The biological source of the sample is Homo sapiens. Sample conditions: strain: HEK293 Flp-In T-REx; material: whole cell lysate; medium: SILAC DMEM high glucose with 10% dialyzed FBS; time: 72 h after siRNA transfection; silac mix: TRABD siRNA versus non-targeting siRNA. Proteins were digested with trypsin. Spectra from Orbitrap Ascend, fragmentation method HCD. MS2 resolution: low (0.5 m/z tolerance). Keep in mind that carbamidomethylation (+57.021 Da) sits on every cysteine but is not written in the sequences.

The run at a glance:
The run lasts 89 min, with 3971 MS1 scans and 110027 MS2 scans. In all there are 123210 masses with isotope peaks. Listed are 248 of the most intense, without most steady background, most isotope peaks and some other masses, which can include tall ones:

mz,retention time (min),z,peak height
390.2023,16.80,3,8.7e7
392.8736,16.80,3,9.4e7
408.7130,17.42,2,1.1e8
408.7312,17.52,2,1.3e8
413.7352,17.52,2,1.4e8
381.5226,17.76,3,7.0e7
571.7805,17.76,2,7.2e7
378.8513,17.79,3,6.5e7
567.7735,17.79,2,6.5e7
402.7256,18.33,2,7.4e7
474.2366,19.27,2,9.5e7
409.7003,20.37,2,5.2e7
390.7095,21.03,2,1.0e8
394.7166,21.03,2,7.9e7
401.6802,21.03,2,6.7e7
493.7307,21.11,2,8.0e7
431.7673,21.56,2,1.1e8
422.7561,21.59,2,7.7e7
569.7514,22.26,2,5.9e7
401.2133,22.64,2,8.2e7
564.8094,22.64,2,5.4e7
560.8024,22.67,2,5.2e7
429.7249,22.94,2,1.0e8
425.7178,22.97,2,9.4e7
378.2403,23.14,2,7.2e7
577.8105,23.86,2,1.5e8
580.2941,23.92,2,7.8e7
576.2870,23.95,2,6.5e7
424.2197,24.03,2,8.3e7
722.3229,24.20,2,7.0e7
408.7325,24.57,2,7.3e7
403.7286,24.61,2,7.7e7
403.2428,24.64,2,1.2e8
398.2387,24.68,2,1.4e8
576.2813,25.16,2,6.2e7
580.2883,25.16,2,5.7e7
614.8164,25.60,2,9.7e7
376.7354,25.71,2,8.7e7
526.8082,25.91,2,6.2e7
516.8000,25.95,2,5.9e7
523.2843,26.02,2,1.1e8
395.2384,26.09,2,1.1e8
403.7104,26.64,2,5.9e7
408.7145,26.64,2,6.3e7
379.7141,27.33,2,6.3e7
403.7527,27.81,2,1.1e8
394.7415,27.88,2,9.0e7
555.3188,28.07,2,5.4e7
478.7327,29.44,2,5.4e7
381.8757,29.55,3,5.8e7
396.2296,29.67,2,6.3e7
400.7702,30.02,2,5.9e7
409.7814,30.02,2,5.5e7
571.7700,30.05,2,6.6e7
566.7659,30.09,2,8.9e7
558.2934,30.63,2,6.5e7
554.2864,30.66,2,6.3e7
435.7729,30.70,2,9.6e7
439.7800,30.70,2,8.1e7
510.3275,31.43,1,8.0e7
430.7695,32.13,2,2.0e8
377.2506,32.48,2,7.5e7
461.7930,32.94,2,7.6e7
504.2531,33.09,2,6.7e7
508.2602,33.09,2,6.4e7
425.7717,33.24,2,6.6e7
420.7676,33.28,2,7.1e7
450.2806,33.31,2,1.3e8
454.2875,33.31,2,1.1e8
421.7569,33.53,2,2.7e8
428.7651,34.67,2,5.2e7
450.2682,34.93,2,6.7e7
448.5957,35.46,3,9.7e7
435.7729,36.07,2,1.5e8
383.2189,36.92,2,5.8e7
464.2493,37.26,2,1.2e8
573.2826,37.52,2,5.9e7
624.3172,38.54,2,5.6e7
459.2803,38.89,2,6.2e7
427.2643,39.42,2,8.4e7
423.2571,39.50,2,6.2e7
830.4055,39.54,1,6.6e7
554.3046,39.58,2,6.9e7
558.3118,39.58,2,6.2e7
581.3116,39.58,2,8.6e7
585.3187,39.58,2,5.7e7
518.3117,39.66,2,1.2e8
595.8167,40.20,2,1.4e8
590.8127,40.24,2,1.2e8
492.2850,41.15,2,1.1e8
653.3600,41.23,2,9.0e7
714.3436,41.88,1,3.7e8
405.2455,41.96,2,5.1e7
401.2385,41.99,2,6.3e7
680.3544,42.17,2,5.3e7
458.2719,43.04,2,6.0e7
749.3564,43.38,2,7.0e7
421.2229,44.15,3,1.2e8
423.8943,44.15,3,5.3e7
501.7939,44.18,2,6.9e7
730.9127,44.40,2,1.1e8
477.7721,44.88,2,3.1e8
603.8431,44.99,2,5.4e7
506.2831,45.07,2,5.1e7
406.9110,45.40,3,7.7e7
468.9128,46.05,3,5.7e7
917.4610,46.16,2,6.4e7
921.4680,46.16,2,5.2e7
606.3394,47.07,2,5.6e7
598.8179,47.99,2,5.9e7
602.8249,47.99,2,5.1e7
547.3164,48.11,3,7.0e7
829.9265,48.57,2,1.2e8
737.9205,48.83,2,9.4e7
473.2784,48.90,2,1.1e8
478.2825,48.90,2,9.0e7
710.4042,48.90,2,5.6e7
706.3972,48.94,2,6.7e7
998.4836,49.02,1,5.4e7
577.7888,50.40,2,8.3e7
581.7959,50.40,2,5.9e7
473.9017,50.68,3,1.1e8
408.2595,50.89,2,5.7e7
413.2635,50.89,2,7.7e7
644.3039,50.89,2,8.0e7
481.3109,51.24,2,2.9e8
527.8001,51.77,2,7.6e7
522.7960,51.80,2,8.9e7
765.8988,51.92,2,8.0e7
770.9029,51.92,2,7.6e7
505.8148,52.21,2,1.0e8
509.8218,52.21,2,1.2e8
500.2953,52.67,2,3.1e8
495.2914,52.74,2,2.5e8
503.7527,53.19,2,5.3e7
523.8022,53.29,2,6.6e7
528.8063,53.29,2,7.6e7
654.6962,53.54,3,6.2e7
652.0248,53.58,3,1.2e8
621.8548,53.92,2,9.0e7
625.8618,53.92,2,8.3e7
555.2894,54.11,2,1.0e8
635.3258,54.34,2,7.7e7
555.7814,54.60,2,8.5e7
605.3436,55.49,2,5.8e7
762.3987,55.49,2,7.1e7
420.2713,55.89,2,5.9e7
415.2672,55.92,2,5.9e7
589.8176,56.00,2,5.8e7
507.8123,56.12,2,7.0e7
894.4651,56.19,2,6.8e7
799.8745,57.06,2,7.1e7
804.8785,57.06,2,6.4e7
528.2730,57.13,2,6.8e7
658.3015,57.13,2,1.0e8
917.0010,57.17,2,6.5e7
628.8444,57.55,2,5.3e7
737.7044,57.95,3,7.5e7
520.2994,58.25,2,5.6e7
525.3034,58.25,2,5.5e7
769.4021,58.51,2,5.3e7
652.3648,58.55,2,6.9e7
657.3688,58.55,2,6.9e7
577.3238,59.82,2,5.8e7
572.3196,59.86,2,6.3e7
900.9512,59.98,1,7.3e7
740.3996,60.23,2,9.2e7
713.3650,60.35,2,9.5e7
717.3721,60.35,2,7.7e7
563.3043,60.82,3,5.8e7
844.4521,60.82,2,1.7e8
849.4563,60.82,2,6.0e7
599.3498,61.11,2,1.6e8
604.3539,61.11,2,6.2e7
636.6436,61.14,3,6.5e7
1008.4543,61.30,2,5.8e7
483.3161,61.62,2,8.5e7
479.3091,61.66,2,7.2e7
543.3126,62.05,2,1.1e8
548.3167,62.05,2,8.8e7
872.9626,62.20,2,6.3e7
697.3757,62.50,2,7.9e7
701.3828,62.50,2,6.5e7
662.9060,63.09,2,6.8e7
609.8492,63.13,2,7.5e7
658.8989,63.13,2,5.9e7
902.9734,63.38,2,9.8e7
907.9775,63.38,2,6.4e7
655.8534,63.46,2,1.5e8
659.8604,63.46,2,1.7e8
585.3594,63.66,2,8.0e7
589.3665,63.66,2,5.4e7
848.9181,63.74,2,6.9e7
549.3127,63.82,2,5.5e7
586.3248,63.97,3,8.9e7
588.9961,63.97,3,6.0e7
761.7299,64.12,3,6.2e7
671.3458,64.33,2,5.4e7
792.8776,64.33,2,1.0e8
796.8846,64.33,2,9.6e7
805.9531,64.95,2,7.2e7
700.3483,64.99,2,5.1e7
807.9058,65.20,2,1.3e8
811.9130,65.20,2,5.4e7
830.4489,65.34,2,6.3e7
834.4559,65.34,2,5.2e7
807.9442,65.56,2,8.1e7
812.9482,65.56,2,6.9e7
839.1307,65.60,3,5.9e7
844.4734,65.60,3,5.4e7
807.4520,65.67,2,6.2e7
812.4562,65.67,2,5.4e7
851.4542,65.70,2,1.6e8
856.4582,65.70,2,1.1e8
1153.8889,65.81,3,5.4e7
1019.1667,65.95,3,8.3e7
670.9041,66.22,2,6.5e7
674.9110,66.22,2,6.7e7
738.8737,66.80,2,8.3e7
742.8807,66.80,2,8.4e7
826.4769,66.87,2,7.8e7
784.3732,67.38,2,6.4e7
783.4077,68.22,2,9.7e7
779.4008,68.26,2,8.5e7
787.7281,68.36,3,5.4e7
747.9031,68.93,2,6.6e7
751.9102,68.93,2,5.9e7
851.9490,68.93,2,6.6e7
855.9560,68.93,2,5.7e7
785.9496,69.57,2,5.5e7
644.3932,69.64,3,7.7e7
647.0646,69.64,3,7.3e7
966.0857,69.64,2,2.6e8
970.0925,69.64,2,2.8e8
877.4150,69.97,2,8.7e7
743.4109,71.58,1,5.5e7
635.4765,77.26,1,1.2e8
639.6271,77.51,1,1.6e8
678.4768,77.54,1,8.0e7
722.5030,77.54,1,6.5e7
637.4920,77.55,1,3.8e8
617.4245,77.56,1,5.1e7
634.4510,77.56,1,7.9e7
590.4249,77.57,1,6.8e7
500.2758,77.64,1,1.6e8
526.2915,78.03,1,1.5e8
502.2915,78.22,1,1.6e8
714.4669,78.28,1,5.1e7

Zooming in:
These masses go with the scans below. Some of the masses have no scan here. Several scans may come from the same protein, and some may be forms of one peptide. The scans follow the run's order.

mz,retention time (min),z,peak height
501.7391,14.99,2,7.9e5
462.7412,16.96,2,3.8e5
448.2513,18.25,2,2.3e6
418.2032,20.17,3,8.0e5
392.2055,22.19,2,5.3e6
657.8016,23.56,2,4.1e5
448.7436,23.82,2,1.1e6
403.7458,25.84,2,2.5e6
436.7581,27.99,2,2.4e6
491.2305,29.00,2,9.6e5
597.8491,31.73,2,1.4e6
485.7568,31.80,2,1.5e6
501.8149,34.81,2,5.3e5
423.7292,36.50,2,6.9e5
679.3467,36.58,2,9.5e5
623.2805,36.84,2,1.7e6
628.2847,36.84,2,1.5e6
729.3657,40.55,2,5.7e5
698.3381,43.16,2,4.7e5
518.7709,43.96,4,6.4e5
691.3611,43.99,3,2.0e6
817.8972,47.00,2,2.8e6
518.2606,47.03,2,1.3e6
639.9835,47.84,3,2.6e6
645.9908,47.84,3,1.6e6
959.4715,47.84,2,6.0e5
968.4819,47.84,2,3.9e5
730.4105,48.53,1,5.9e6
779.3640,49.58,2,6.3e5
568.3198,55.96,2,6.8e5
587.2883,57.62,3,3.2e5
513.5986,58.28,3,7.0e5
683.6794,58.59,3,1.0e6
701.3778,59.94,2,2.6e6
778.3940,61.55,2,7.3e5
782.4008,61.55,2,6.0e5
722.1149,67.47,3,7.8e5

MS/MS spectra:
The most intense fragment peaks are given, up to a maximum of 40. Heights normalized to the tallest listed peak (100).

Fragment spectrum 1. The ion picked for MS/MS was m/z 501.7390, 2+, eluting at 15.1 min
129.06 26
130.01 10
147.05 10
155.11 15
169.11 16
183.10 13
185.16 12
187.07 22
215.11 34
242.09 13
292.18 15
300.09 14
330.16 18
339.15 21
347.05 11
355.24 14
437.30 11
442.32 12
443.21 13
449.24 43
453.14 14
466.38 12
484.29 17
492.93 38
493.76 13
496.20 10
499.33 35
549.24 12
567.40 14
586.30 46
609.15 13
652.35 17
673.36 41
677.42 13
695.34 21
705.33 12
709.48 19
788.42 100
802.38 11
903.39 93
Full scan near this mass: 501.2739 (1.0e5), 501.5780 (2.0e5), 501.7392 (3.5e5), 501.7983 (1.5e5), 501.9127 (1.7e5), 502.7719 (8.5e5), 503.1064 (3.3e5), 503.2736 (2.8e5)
Plausible peptides:
1) VDDSSGSIGR(+10) (firm)
From: Glycine--tRNA ligase (GARS1, P41250)
Peak labels: 185.16 (y1), 187.07 (a2), 215.11 (b2), 242.09 (y2), 330.16 (b3), 355.24 (y3), 442.32 (y4), 492.93 (parent-H2O++), 499.33 (y5), 586.30 (y6), 673.36 (y7), 788.42 (y8), 903.39 (y9)

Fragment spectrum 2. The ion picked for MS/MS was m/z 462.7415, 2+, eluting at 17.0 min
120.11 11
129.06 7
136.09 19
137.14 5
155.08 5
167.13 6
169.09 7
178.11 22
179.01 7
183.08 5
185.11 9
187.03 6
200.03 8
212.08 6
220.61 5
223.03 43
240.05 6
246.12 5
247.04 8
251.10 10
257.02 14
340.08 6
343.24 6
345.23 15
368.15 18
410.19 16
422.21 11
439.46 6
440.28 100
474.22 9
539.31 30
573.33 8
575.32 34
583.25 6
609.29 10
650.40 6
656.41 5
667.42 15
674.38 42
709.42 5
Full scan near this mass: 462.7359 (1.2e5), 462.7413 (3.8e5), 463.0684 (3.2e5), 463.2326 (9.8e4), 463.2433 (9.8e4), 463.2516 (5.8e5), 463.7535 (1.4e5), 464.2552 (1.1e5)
Plausible peptides:
1) EGAQVPTGR(+10) (firm)
From: Mediator of DNA damage checkpoint protein 1 (MDC1, Q14676)
Peak labels: 167.13 (y1-H2O), 169.09 (b2-H2O), 185.11 (y1), 187.03 (b2), 220.61 (y4++), 240.05 (b3-H2O), 343.24 (y3), 368.15 (b4-H2O), 422.21 (y4-H2O), 440.28 (y4), 539.31 (y5), 650.40 (y6-NH3), 667.42 (y6)

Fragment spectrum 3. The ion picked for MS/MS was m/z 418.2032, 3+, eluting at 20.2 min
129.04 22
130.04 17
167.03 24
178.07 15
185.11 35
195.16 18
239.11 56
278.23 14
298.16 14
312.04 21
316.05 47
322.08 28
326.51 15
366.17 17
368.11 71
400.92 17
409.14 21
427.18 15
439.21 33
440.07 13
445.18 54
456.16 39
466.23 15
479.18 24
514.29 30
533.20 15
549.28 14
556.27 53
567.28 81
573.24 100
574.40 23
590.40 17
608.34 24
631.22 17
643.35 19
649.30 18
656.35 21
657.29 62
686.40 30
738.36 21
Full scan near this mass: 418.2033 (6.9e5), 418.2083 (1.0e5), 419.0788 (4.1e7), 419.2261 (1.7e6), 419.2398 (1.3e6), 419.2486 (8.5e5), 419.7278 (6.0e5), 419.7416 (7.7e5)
Plausible peptides:
1) THEAQIQEMR(+10) (firm)
From: Myosin-9 (MYH9, P35579)
Peak labels: 185.11 (y1), 239.11 (b2), 298.16 (y2-H2O), 316.05 (y2), 368.11 (b3), 427.18 (y3-H2O), 439.21 (b4), 440.07 (b4 iso1), 445.18 (y3), 556.27 (y4-NH3), 567.28 (b5), 573.24 (y4), 574.40 (y4 iso1), 686.40 (y5)

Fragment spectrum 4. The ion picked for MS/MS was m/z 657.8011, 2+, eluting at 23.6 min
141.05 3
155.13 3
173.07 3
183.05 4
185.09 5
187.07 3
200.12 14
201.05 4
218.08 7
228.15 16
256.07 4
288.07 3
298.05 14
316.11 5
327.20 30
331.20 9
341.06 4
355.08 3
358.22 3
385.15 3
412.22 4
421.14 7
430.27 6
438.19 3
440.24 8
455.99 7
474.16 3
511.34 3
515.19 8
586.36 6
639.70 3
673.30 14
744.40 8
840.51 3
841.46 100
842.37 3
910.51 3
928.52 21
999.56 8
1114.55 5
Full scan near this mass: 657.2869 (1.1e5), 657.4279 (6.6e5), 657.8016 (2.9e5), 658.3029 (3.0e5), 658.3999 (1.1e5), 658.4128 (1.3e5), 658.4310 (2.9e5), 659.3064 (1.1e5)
Plausible peptides:
1) EADASPASAGICR(+10) (firm)
From: Nuclear pore complex protein Nup85 (NUP85, Q9BW27)
Peak labels: 173.07 (a2), 183.05 (b2-H2O), 185.09 (y1), 288.07 (a3), 298.05 (b3-H2O), 316.11 (b3), 327.20 (y2-H2O), 440.24 (y3-H2O), 474.16 (b5), 515.19 (y4), 586.36 (y5), 673.30 (y6), 744.40 (y7), 841.46 (y8), 842.37 (y8 iso1), 910.51 (y9-H2O), 928.52 (y9), 999.56 (y10), 1114.55 (y11)

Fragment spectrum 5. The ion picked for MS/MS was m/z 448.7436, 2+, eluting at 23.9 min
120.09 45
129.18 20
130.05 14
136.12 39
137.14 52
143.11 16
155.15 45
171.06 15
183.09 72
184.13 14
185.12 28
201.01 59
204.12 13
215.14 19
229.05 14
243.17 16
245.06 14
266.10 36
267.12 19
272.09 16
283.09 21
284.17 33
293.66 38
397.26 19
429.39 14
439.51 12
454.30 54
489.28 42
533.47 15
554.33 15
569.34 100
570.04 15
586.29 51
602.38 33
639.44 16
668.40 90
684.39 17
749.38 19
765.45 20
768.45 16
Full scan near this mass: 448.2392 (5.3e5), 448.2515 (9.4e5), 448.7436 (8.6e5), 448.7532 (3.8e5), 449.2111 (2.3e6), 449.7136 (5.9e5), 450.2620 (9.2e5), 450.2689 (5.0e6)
Plausible peptides:
1) EVVDGLEK(+8) (firm)
From: Catechol O-methyltransferase (COMT, P21964)
Peak labels: 137.14 (y1-H2O), 155.15 (y1), 201.01 (a2), 229.05 (b2), 284.17 (y2), 397.26 (y3), 454.30 (y4), 569.34 (y5), 668.40 (y6)

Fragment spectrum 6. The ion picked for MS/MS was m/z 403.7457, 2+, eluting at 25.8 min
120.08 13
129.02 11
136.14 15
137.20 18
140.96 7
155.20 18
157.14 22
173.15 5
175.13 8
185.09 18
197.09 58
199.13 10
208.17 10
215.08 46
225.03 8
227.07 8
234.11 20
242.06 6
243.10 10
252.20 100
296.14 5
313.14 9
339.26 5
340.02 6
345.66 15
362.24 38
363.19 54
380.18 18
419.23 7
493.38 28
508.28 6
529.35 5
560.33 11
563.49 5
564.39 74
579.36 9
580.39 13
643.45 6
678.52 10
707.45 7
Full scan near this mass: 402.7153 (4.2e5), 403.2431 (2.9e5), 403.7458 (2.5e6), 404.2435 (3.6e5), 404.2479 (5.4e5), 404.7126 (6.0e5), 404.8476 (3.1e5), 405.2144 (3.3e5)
Plausible peptides:
1) ELALQPK(+8) (firm)
From: Glycine--tRNA ligase (GARS1, P41250)
Peak labels: 137.20 (y1-H2O), 155.20 (y1), 215.08 (a2), 234.11 (y2-H2O), 243.10 (b2), 252.20 (y2), 296.14 (b3-H2O), 339.26 (y6++), 362.24 (y3-H2O), 363.19 (y3-NH3), 380.18 (y3), 493.38 (y4), 564.39 (y5)

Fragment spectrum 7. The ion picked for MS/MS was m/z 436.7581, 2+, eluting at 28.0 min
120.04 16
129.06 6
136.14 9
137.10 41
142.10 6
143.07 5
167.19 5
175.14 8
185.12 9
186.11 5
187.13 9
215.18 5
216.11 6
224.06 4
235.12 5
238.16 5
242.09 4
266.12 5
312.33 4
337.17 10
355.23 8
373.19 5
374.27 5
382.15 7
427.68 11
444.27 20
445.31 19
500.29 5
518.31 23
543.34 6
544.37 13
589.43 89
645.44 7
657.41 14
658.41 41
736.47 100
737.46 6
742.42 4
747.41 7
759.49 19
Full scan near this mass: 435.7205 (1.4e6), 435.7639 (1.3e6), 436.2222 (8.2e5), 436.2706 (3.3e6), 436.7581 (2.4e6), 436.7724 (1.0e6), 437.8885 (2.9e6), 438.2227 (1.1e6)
Plausible peptides:
1) K(+8)FAYLGR(+10) (firm)
From: Large ribosomal subunit protein uL13 (RPL13A, P40429)
Peak labels: 120.04 (imm(F)), 136.14 (imm(Y)), 167.19 (y1-H2O), 185.12 (y1), 224.06 (y2-H2O), 242.09 (y2), 266.12 (b2-H2O), 337.17 (b3-H2O or y3-H2O), 355.23 (y3 or b3), 427.68 (parent-H2O++), 518.31 (y4 or b4), 589.43 (y5), 736.47 (y6), 737.46 (y6 iso1)

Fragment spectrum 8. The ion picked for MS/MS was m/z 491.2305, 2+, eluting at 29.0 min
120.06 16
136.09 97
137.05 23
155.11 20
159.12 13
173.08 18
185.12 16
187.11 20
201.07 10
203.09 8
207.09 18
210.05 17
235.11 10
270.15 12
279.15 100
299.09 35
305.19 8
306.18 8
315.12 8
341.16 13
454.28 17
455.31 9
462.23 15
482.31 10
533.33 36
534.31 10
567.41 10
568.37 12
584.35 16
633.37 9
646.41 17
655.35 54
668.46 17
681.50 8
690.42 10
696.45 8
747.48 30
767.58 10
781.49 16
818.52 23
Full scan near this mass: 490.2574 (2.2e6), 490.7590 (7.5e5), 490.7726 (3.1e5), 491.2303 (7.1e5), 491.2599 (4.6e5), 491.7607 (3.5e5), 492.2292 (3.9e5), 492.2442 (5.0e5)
Plausible peptides:
1) YYAGWADK(+8) (firm)
From: Aldehyde dehydrogenase, mitochondrial (ALDH2, P05091) (or a close relative)
Peak labels: 155.11 (y1), 159.12 (imm(W)), 270.15 (y2), 299.09 (a2), 341.16 (y3), 482.31 (parent-H2O++), 584.35 (y5), 655.35 (y6), 818.52 (y7)

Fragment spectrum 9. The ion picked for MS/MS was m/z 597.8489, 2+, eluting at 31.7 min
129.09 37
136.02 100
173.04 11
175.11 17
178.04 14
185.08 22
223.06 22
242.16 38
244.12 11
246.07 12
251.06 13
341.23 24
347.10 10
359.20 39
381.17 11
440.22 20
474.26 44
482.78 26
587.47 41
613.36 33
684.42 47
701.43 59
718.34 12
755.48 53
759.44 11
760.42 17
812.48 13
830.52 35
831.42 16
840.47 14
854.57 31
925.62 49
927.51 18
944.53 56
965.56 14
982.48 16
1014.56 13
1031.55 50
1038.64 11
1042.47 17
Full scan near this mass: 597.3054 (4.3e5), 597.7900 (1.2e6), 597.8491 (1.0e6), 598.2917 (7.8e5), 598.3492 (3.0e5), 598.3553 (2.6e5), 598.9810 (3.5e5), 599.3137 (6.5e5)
Plausible peptides:
1) VIQVAAGSSNLK(+8) (firm)
From: Aldehyde dehydrogenase, mitochondrial (ALDH2, P05091)
Peak labels: 185.08 (a2), 341.23 (b3), 440.22 (b4), 482.78 (y10-H2O++), 613.36 (y6), 684.42 (y7), 755.48 (y8), 854.57 (y9), 927.51 (b10), 965.56 (y10-NH3), 982.48 (y10)

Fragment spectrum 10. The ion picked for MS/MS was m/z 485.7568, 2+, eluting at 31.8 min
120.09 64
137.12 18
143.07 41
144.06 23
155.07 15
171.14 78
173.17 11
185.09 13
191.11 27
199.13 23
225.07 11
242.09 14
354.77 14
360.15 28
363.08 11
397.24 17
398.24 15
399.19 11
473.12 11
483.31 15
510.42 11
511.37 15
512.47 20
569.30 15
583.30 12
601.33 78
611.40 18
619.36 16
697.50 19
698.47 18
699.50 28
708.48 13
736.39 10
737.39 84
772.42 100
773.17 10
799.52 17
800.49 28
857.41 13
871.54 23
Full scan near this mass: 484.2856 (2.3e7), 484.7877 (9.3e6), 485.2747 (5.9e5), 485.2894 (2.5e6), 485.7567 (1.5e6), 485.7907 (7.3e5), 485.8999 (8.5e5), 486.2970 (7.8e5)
Plausible peptides:
1) VVGNPFDSK(+8) (firm)
From: Aldehyde dehydrogenase, mitochondrial (ALDH2, P05091)
Peak labels: 120.09 (imm(F)), 137.12 (y1-H2O), 155.07 (y1), 171.14 (a2), 199.13 (b2), 242.09 (y2), 583.30 (y5-H2O), 601.33 (y5), 772.42 (y7), 871.54 (y8)

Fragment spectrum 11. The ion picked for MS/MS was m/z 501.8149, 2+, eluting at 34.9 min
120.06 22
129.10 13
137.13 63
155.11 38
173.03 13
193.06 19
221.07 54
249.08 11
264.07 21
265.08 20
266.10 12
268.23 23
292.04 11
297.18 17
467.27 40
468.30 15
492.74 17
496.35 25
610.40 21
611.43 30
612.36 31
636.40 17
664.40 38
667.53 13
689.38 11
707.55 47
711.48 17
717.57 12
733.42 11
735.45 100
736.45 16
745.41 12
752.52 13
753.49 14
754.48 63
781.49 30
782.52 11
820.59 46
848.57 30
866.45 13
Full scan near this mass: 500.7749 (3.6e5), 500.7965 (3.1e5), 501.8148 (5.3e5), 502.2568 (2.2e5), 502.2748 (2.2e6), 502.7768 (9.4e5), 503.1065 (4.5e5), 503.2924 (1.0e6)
Plausible peptides:
1) R(+10)MVVPAALK(+8) (firm)
From: Large ribosomal subunit protein uL13 (RPL13A, P40429) (or a close relative)
Peak labels: 137.13 (y1-H2O), 155.11 (y1), 268.23 (y2), 297.18 (b5++), 492.74 (parent-H2O++), 496.35 (b4), 636.40 (a6), 664.40 (b6), 735.45 (b7), 736.45 (b7 iso1), 848.57 (b8)

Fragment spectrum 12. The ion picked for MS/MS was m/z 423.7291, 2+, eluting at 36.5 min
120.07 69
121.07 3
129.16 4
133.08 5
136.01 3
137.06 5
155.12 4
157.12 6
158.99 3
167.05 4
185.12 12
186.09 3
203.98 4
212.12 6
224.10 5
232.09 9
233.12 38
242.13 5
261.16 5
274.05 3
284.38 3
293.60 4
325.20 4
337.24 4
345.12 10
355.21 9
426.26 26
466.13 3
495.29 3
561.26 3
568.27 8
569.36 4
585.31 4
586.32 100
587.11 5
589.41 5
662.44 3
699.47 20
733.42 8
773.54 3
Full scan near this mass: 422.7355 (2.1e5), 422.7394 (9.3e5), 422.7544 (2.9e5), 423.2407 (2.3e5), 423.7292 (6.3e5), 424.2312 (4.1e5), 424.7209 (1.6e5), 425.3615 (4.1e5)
Plausible peptides:
1) FLCALGR(+10) (firm)
From: Mediator of DNA damage checkpoint protein 1 (MDC1, Q14676)
Peak labels: 167.05 (y1-H2O), 185.12 (y1), 224.10 (y2-H2O), 233.12 (a2), 242.13 (y2), 261.16 (b2), 337.24 (y3-H2O), 355.21 (y3), 426.26 (y4), 568.27 (y5-H2O), 586.32 (y5), 662.44 (b6), 699.47 (y6)

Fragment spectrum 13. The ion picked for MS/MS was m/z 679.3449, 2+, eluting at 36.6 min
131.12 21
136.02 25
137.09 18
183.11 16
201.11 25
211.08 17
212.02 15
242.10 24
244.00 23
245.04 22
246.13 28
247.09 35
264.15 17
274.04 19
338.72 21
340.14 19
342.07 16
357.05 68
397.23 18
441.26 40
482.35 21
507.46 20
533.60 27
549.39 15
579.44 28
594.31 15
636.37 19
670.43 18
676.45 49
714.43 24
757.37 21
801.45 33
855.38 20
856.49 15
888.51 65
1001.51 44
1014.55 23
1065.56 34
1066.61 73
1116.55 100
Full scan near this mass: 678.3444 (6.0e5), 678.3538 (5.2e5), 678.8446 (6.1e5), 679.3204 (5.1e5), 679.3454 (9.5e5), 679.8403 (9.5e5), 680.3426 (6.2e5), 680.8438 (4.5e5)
Plausible peptides:
1) LQDLSSCITQGK(+8) (firm)
From: Protein PML (PML, P29590)
Peak labels: 242.10 (b2), 340.14 (b3-NH3 or y3), 357.05 (b3), 441.26 (y4), 670.43 (parent-H2O++), 714.43 (y6), 801.45 (y7), 888.51 (y8), 1001.51 (y9), 1116.55 (y10)

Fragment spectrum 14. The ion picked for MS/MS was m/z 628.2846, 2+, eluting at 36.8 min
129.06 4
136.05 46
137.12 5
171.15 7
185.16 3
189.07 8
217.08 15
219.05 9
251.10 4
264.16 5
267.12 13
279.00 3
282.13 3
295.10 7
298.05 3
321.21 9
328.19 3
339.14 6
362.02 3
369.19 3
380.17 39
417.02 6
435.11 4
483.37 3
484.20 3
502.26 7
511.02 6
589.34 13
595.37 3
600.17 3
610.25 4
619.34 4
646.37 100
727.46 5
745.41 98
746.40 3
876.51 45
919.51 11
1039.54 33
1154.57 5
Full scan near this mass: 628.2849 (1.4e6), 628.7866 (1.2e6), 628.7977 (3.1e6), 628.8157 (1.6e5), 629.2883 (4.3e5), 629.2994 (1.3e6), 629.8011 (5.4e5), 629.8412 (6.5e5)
Plausible peptides:
1) TDYMVGSYGPR(+10) (firm)
From: Rho GDP-dissociation inhibitor 1 (ARHGDIA, P52565)
Peak labels: 136.05 (imm(Y)), 185.16 (y1), 189.07 (a2), 217.08 (b2), 264.16 (y2-H2O), 282.13 (y2), 295.10 (y5++), 321.21 (y3-H2O), 339.14 (y3), 362.02 (b3-H2O), 380.17 (b3), 484.20 (y4-H2O), 502.26 (y4), 589.34 (y5), 610.25 (b5), 619.34 (parent-H2O++), 646.37 (y6), 727.46 (y7-H2O), 745.41 (y7), 746.40 (y7 iso1), 876.51 (y8), 1039.54 (y9), 1154.57 (y10)

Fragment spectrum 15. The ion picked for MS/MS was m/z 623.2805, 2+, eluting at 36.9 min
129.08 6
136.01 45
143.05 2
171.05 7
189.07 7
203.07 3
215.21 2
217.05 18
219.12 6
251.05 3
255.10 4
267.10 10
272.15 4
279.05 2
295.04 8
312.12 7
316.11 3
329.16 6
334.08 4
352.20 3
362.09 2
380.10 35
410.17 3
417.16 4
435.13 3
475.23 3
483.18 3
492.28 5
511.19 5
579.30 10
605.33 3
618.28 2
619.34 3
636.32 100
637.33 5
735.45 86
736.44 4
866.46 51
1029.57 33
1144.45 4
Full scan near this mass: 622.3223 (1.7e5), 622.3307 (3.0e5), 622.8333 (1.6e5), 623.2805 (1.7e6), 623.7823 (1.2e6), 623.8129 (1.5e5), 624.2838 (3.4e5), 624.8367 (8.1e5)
Compared with scan 14, this peptide measures about 10.01 Da lighter. The peaks in common include that scan's b2 and b3. Moved by the same mass: that scan's y2 to 272.15, y3 to 329.16, y4 to 492.28, y5 to 579.30, y6 to 636.32.
Plausible peptides:
1) TDYMVGSYGPR (firm)
From: Rho GDP-dissociation inhibitor 1 (ARHGDIA, P52565)
Peak labels: 136.01 (imm(Y)), 189.07 (a2), 217.05 (b2), 255.10 (y2-NH3), 272.15 (y2), 312.12 (y3-NH3), 329.16 (y3), 352.20 (a3), 362.09 (b3-H2O), 380.10 (b3), 475.23 (y4-NH3), 483.18 (a4), 492.28 (y4), 511.19 (b4), 579.30 (y5), 618.28 (y6-H2O), 619.34 (y6-NH3), 636.32 (y6), 637.33 (y6 iso1), 735.45 (y7), 866.46 (y8), 1029.57 (y9), 1144.45 (y10)

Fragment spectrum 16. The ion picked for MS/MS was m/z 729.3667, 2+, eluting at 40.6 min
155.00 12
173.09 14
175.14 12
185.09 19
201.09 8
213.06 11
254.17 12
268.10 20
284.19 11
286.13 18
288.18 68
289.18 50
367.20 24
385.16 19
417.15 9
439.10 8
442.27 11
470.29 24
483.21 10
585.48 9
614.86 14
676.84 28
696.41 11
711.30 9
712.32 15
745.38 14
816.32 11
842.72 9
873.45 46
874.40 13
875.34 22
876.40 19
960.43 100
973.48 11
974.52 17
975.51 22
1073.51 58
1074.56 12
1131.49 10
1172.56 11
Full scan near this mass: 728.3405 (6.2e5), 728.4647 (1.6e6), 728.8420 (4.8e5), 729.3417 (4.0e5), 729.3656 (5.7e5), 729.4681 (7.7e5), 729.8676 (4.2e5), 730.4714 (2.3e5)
Plausible peptides:
1) LATVLSGACDGEVR(+10) (firm)
From: DDB1- and CUL4-associated factor 13 (DCAF13, Q9NV06)
Peak labels: 185.09 (y1 or b2), 268.10 (b3-H2O), 284.19 (y2), 286.13 (b3), 367.20 (b4-H2O), 385.16 (b4), 470.29 (y4), 585.48 (b6 or y5), 745.38 (y6), 816.32 (y7), 873.45 (y8 or b9), 960.43 (y9), 1073.51 (y10), 1074.56 (y10 iso1), 1172.56 (y11)

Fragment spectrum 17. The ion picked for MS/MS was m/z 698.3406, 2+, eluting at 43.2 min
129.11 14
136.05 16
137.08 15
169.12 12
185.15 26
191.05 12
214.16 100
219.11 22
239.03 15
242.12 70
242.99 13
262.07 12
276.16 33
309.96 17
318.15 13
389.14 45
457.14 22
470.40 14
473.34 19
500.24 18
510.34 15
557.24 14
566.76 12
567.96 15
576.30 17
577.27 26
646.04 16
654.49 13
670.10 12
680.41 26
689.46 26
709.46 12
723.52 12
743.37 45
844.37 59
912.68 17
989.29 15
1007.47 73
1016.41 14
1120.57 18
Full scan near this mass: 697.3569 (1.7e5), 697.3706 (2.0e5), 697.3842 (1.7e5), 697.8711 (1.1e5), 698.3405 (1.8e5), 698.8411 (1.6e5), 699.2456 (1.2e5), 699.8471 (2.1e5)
Plausible peptides:
1) AGFLYTGEGDTVR(+10) (firm)
From: E3 ubiquitin-protein ligase XIAP (XIAP, P98170)
Peak labels: 129.11 (b2), 136.05 (imm(Y)), 185.15 (y1), 276.16 (b3), 389.14 (b4), 500.24 (y4), 557.24 (y5), 689.46 (parent-H2O++), 743.37 (y7), 844.37 (y8), 1007.47 (y9), 1120.57 (y10)

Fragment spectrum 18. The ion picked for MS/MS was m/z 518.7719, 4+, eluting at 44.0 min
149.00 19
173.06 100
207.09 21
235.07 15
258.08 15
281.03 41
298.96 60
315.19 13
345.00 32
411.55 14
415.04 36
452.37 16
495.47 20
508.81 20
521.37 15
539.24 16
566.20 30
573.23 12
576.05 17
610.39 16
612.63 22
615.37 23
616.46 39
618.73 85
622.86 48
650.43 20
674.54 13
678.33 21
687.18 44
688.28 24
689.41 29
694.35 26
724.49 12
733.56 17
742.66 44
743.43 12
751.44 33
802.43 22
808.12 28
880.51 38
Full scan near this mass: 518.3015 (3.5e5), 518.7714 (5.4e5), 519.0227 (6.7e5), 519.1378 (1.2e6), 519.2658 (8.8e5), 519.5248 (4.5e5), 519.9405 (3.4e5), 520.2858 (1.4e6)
Plausible peptides:
1) SIQEIQELDK(+8)DDESLR(+10)K(+8) (firm)
From: Rho GDP-dissociation inhibitor 1 (ARHGDIA, P52565)
Peak labels: 173.06 (a2), 508.81 (y8++), 521.37 (y4), 539.24 (y13+++), 566.20 (y9++), 622.86 (y10++), 650.43 (y5), 687.18 (y11++), 751.44 (y12++), 808.12 (y13++), 880.51 (y7)

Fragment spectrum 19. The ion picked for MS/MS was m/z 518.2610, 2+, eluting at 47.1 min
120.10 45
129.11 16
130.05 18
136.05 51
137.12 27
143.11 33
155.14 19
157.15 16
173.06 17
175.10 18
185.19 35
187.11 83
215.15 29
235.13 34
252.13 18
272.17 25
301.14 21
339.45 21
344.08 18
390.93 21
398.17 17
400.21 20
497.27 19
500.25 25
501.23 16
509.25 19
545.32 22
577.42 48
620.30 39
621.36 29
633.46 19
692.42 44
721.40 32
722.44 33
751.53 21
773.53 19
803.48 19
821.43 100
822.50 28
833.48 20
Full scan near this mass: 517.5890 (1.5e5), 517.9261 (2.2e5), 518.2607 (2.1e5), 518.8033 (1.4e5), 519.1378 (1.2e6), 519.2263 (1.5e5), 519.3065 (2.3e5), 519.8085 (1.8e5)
Plausible peptides:
1) TLEFCLSR(+10) (firm)
From: La-related protein 4B (LARP4B, Q92615)
Peak labels: 120.10 (imm(F)), 185.19 (y1), 187.11 (a2), 215.15 (b2), 272.17 (y2), 344.08 (b3), 509.25 (parent-H2O++), 545.32 (y4), 692.42 (y5), 821.43 (y6), 822.50 (y6 iso1), 833.48 (b7-H2O)

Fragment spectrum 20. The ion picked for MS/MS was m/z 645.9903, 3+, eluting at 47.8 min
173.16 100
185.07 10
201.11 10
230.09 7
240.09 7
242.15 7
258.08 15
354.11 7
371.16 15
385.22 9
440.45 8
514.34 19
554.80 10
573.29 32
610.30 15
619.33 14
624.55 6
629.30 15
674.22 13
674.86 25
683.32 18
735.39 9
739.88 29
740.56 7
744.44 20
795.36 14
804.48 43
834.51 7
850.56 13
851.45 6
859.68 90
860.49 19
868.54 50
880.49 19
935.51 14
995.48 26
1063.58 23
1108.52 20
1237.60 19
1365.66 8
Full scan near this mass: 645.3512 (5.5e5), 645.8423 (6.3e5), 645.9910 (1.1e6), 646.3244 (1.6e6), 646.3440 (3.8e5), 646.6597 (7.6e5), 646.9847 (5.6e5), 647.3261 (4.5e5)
Relative to scan 18, this peptide measures about 136.11 Da lighter. Moved by the same mass, divided by the ion's charge: that scan's y4 to 385.22 (y3 here), y5 to 514.34 (y4 here), y7 to 744.44 (y6 here), y10++ to 554.80 (y9++ here), y11++ to 619.33 (y10++ here).
Plausible peptides:
1) SIQEIQELDK(+8)DDESLR(+10) (firm)
From: Rho GDP-dissociation inhibitor 1 (ARHGDIA, P52565)
Peak labels: 173.16 (a2), 185.07 (y1), 201.11 (b2), 230.09 (b4++), 385.22 (y3), 514.34 (y4), 554.80 (y9++), 573.29 (y14-H2O+++), 610.30 (y10-H2O++), 619.33 (y10++), 629.30 (y5), 683.32 (y11++), 739.88 (y12++), 744.44 (y6), 795.36 (y13-H2O++), 804.48 (y13++), 859.68 (y14-H2O++), 868.54 (y14++), 880.49 (y7), 995.48 (y8), 1108.52 (y9), 1237.60 (y10), 1365.66 (y11)

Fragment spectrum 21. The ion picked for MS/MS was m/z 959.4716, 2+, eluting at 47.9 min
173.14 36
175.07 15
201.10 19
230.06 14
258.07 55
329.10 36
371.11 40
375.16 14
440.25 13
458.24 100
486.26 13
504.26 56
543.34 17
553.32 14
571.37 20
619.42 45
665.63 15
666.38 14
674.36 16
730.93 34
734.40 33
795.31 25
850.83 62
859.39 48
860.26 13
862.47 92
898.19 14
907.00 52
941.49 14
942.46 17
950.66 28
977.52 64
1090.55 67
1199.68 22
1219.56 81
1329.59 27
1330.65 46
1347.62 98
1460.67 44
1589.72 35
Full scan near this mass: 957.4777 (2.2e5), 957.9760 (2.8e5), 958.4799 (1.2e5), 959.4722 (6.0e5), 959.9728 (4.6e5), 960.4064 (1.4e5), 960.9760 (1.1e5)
Relative to scan 20, the neutral mass is about 18.02 Da lighter. Shared peaks include scan 20's b2. Shifted by that mass: scan 20's y7 to 862.47, y8 to 977.52, y9 to 1090.55, y10 to 1219.56, y11 to 1347.62.
Plausible peptides:
1) SIQEIQELDKDDESLR (firm)
From: Rho GDP-dissociation inhibitor 1 (ARHGDIA, P52565)
Peak labels: 173.14 (a2), 175.07 (y1), 201.10 (b2), 329.10 (b3), 375.16 (y3), 440.25 (b4-H2O), 458.24 (b4), 486.26 (y4-H2O), 504.26 (y4), 543.34 (a5), 553.32 (b5-H2O), 571.37 (b5), 619.42 (y5), 674.36 (y11++), 730.93 (y12++), 734.40 (y6), 795.31 (y13++), 859.39 (y14++), 862.47 (y7), 941.49 (b8), 950.66 (parent-H2O++), 977.52 (y8), 1090.55 (y9), 1219.56 (y10), 1329.59 (y11-H2O), 1330.65 (y11-NH3), 1347.62 (y11), 1460.67 (y12), 1589.72 (y13)

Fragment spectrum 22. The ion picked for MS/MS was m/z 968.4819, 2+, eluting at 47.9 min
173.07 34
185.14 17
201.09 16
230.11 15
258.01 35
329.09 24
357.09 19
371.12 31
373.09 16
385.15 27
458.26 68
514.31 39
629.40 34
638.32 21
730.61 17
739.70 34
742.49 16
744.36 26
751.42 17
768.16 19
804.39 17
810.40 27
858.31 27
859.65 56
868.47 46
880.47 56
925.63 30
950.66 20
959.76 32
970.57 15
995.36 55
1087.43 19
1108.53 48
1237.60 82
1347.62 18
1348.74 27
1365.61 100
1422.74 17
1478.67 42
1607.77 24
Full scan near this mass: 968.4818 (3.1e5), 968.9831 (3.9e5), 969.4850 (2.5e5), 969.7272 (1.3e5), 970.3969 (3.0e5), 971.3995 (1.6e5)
The same neutral mass as scan 20, in a different charge state and at about the same time. The peaks in common include that scan's y7, y8, y9, y10, y11, y12++, y13++ and y14++.
Plausible peptides:
1) SIQEIQELDK(+8)DDESLR(+10) (firm)
From: Rho GDP-dissociation inhibitor 1 (ARHGDIA, P52565)
Peak labels: 173.07 (a2), 185.14 (y1), 201.09 (b2), 329.09 (b3), 385.15 (y3), 458.26 (b4), 514.31 (y4), 629.40 (y5), 739.70 (y12++), 744.36 (y6), 804.39 (y13++), 810.40 (b7-H2O), 868.47 (y14++), 880.47 (y7), 959.76 (parent-H2O++), 995.36 (y8), 1108.53 (y9), 1237.60 (y10), 1347.62 (y11-H2O), 1365.61 (y11), 1422.74 (b12), 1478.67 (y12), 1607.77 (y13)

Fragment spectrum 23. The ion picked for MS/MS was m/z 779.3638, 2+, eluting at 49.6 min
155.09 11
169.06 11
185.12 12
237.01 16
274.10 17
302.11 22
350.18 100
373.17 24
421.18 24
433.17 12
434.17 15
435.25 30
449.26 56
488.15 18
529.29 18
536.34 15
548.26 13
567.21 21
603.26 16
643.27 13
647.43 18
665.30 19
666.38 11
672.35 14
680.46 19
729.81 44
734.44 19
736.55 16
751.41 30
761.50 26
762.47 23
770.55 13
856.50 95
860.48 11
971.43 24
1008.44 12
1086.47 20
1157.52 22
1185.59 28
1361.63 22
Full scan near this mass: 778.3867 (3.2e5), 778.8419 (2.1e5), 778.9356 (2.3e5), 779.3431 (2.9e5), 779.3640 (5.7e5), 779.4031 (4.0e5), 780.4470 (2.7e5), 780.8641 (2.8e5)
Plausible peptides:
1) VPGFADDPTELACR(+10) (firm)
From: Prostaglandin F2 receptor negative regulator (PTGFRN, Q9P2B2)
Peak labels: 169.06 (a2), 185.12 (y1), 373.17 (a4), 529.29 (y4), 672.35 (y12-H2O++), 729.81 (y13++), 770.55 (parent-H2O++), 856.50 (y7), 971.43 (y8), 1086.47 (y9), 1157.52 (y10), 1185.59 (a12), 1361.63 (y12)

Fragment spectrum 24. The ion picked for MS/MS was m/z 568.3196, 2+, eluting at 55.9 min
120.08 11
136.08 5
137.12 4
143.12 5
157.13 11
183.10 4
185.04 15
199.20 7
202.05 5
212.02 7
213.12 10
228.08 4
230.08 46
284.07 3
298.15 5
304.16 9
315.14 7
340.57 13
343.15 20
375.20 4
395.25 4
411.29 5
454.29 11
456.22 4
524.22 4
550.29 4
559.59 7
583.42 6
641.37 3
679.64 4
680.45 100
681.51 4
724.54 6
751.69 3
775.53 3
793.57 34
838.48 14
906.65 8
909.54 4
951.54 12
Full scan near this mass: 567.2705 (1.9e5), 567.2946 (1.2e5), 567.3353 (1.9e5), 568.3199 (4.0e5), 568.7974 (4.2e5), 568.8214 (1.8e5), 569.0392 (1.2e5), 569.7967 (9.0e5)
Plausible peptides:
1) DNILPELGVR(+10) (firm)
From: Cysteine--tRNA ligase, cytoplasmic (CARS1, P49589)
Peak labels: 185.04 (y1), 202.05 (a2), 212.02 (b2-H2O), 213.12 (b2-NH3), 230.08 (b2), 284.07 (y2), 315.14 (a3), 340.57 (y6++), 343.15 (b3), 454.29 (y4), 456.22 (b4), 583.42 (y5), 680.45 (y6), 681.51 (y6 iso1), 775.53 (y7-H2O), 793.57 (y7), 906.65 (y8), 951.54 (b9)

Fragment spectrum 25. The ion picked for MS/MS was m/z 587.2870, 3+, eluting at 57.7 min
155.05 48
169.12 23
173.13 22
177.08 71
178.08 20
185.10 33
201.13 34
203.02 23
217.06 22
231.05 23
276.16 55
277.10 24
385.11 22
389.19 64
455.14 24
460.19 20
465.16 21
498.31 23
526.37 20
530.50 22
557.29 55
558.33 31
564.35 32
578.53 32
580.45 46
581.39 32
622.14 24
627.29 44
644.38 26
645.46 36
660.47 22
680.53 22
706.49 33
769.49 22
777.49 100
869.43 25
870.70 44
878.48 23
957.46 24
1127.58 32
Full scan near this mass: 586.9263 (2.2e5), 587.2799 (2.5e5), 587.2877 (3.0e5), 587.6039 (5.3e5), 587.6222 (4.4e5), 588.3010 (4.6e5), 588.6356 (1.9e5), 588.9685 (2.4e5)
Plausible peptides:
1) AEEYEFLTPVEEAPK(+8) (firm)
From: Rho GDP-dissociation inhibitor 1 (ARHGDIA, P52565)
Peak labels: 155.05 (y1), 173.13 (a2), 201.13 (b2), 389.19 (y7++), 465.16 (a4), 622.14 (b5), 680.53 (y6), 769.49 (b6), 777.49 (y7), 878.48 (y8)

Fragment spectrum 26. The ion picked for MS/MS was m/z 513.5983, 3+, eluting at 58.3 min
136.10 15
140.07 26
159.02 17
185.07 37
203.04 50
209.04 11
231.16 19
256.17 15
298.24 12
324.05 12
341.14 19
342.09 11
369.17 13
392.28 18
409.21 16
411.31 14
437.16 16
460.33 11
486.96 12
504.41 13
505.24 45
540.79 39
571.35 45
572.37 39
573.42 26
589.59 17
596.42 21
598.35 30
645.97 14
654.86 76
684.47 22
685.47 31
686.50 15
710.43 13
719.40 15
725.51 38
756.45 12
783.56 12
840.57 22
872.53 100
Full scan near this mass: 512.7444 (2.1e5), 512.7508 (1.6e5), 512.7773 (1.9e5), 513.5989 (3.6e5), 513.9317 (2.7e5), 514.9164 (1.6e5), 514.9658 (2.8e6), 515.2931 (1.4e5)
Plausible peptides:
1) TELDAHFENLLAR(+10) (firm)
From: Endophilin-B2 (SH3GLB2, Q9NR46)
Peak labels: 185.07 (y1), 203.04 (a2), 231.16 (b2), 256.17 (y2), 369.17 (y3), 437.16 (y11+++ or y7++), 505.24 (y8++), 540.79 (y9++), 596.42 (y5), 598.35 (y10++), 645.97 (y11-H2O++), 654.86 (y11++), 710.43 (y12-H2O++), 719.40 (y12++), 725.51 (y6), 872.53 (y7)

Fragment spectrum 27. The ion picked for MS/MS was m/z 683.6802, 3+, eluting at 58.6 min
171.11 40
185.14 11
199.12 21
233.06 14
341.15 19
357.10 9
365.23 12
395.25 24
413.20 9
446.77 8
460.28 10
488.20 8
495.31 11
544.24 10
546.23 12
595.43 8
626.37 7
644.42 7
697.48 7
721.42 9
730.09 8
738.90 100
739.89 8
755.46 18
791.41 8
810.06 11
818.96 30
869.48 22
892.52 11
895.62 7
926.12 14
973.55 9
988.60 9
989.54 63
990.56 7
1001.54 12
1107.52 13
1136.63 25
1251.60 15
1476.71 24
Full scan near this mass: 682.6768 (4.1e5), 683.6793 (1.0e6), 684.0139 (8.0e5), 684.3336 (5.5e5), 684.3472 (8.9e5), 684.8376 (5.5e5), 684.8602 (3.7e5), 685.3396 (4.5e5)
Plausible peptides:
1) VVITCPQDFPHCSIPLR(+10) (firm)
From: Mediator of DNA damage checkpoint protein 1 (MDC1, Q14676)
Peak labels: 171.11 (a2), 185.14 (y1), 199.12 (b2), 395.25 (y3), 413.20 (b4), 446.77 (y7++), 495.31 (y8++), 546.23 (y13+++), 595.43 (y5), 626.37 (y10++), 730.09 (y12-H2O++), 738.90 (y12++), 755.46 (y6), 810.06 (y13-H2O++), 818.96 (y13++ or b14-H2O++), 869.48 (y14++), 892.52 (y7), 926.12 (y15++), 989.54 (y8), 990.56 (y8 iso1), 1136.63 (y9), 1251.60 (y10), 1476.71 (y12)

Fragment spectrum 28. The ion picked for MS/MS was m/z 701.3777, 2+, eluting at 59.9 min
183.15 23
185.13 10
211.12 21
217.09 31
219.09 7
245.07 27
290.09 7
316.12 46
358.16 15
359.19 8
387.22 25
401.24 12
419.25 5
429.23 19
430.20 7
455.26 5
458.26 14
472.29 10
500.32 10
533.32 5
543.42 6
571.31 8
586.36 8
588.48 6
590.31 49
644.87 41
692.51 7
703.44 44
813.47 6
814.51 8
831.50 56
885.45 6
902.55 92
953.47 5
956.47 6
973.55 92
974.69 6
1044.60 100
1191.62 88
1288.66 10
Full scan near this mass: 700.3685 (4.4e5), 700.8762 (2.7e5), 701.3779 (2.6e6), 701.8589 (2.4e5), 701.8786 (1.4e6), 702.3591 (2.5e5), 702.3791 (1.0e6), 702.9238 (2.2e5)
Plausible peptides:
1) LPFAAAQIGNSFR(+10) (firm)
From: Glycine--tRNA ligase (GARS1, P41250)
Peak labels: 183.15 (a2), 185.13 (y1), 211.12 (b2), 358.16 (b3), 401.24 (a4 or y3-H2O), 419.25 (y3), 429.23 (b4), 430.20 (b4 iso1), 472.29 (a5), 500.32 (b5), 533.32 (y4), 543.42 (a6), 571.31 (b6), 590.31 (y5), 644.87 (y12++), 692.51 (parent-H2O++), 703.44 (y6), 813.47 (y7-H2O), 814.51 (y7-NH3), 831.50 (y7), 885.45 (y8-NH3), 902.55 (y8), 956.47 (y9-NH3), 973.55 (y9), 974.69 (y9 iso1), 1044.60 (y10), 1191.62 (y11), 1288.66 (y12)

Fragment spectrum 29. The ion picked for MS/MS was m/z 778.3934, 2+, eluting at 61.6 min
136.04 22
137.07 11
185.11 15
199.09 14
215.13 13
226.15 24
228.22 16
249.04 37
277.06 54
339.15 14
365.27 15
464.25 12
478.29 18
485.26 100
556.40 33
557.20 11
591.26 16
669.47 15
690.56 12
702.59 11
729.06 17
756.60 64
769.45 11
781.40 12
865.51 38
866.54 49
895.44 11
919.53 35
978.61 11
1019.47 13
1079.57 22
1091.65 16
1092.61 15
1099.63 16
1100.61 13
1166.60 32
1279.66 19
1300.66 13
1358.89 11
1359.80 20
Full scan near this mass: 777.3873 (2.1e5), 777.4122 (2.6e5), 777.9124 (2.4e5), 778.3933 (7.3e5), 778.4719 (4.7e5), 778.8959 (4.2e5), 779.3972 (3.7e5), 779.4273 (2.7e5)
Plausible peptides:
1) FELSCYSLAPQIK (firm)
From: Argininosuccinate synthase (ASS1, P00966)
Peak labels: 136.04 (imm(Y)), 249.04 (a2), 277.06 (b2), 485.26 (y4), 556.40 (y5), 557.20 (y5 iso1), 669.47 (y6), 756.60 (y7), 769.45 (parent-H2O++), 919.53 (y8), 1079.57 (y9), 1166.60 (y10), 1279.66 (y11)

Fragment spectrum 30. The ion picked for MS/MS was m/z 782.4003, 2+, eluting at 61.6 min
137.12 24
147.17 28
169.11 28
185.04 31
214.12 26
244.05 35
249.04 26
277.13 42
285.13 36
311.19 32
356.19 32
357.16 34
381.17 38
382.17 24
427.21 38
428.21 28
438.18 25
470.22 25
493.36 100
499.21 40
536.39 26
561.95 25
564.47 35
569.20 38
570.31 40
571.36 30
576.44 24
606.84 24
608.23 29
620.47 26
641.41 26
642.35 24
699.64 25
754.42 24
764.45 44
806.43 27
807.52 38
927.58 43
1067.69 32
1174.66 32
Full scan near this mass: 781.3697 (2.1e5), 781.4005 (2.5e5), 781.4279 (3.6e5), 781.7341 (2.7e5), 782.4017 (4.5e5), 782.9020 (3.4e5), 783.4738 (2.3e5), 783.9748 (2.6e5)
Compared with scan 29, the neutral mass is about 8.01 Da heavier. Shared peaks include scan 29's b2. Moved by the same mass: that scan's y4 to 493.36, y5 to 564.47, y7 to 764.45, y8 to 927.58, y10 to 1174.66.
Plausible peptides:
1) FELSCYSLAPQIK(+8) (firm)
From: Argininosuccinate synthase (ASS1, P00966)
Peak labels: 137.12 (y1-H2O), 249.04 (a2), 277.13 (b2), 493.36 (y4), 564.47 (y5), 764.45 (y7), 927.58 (y8), 1174.66 (y10)

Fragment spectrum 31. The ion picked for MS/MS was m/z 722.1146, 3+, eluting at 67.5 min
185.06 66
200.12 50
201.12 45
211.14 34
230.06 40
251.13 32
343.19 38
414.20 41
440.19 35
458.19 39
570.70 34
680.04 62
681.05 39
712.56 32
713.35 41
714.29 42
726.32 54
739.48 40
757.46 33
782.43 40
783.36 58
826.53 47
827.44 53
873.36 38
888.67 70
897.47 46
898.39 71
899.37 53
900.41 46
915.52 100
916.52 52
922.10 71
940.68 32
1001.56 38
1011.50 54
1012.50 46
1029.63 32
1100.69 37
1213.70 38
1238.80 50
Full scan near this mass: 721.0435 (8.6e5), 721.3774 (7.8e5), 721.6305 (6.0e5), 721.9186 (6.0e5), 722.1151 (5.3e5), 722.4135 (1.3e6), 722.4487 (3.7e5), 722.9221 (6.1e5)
Plausible peptides:
1) HLAPPPLLSPLLPSIK(+8)PTVR(+10) (fair)
From: Mediator of DNA damage checkpoint protein 1 (MDC1, Q14676), if the peptide is right
Peak labels: 185.06 (y1), 251.13 (b2), 726.32 (b7), 873.36 (y16++), 915.52 (y8), 916.52 (y8 iso1), 922.10 (y17++), 1238.80 (y11)

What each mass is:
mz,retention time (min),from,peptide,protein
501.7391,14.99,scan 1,VDDSSGSIGR(+10),GARS1
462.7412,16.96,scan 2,EGAQVPTGR(+10),MDC1
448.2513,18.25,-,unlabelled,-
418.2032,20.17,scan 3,THEAQIQEMR(+10),MYH9
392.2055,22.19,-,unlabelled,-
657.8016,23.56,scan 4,EADASPASAGICR(+10),NUP85
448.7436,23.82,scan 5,EVVDGLEK(+8),COMT
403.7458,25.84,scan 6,ELALQPK(+8),GARS1
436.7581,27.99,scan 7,K(+8)FAYLGR(+10),RPL13A
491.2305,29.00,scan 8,YYAGWADK(+8),ALDH2 (or a close relative)
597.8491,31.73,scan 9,VIQVAAGSSNLK(+8),ALDH2
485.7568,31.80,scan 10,VVGNPFDSK(+8),ALDH2
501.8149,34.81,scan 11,R(+10)MVVPAALK(+8),RPL13A (or a close relative)
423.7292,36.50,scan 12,FLCALGR(+10),MDC1
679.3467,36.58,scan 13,LQDLSSCITQGK(+8),PML
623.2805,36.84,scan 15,TDYMVGSYGPR,ARHGDIA
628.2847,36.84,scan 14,TDYMVGSYGPR(+10),ARHGDIA
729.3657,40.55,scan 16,LATVLSGACDGEVR(+10),DCAF13
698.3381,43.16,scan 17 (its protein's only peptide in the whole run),AGFLYTGEGDTVR(+10),XIAP (rests on one peptide)
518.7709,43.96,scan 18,SIQEIQELDK(+8)DDESLR(+10)K(+8),ARHGDIA
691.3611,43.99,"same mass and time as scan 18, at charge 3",SIQEIQELDK(+8)DDESLR(+10)K(+8),ARHGDIA
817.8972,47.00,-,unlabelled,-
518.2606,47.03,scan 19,TLEFCLSR(+10),LARP4B
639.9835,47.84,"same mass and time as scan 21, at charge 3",SIQEIQELDKDDESLR,ARHGDIA
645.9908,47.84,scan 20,SIQEIQELDK(+8)DDESLR(+10),ARHGDIA
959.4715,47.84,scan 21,SIQEIQELDKDDESLR,ARHGDIA
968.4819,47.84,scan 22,SIQEIQELDK(+8)DDESLR(+10),ARHGDIA
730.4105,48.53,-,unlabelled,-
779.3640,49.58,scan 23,VPGFADDPTELACR(+10),PTGFRN
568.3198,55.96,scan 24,DNILPELGVR(+10),CARS1
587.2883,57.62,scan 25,AEEYEFLTPVEEAPK(+8),ARHGDIA
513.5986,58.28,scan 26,TELDAHFENLLAR(+10),SH3GLB2
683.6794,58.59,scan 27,VVITCPQDFPHCSIPLR(+10),MDC1
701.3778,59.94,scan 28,LPFAAAQIGNSFR(+10),GARS1
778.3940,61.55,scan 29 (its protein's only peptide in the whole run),FELSCYSLAPQIK,ASS1 (rests on one peptide)
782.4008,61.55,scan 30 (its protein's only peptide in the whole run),FELSCYSLAPQIK(+8),ASS1 (rests on one peptide)
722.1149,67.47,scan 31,HLAPPPLLSPLLPSIK(+8)PTVR(+10) (uncertain),"MDC1, if the peptide is right"

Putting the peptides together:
- Scans 1, 6 and 28: 3 peptides of Glycine--tRNA ligase (GARS1, P41250). These scans cover residues 109-115, 319-331 and 647-656 of its 739 residues.
- Scans 2, 12 and 27: 3 peptides of Mediator of DNA damage checkpoint protein 1 (MDC1, Q14676). These scans cover residues 664-672, 1937-1943 and 2038-2054 of its 2089 residues. Scan 31 may belong here too.
- Scans 7 and 11: 2 peptides of Large ribosomal subunit protein uL13 (RPL13A, P40429). These scans cover residues 117-125 and 134-140 of its 203 residues. 1 of the peptides could also come from a close relative.
- Scans 8, 9 and 10: 3 peptides of Aldehyde dehydrogenase, mitochondrial (ALDH2, P05091). These scans cover residues 148-155, 269-280 and 347-355 of its 517 residues. 1 of the peptides could also come from a close relative.
- Scans 14, 15, 18, 20, 21, 22 and 25: 4 peptides of Rho GDP-dissociation inhibitor 1 (ARHGDIA, P52565). These scans cover residues 34-50 and 142-167 of its 204 residues.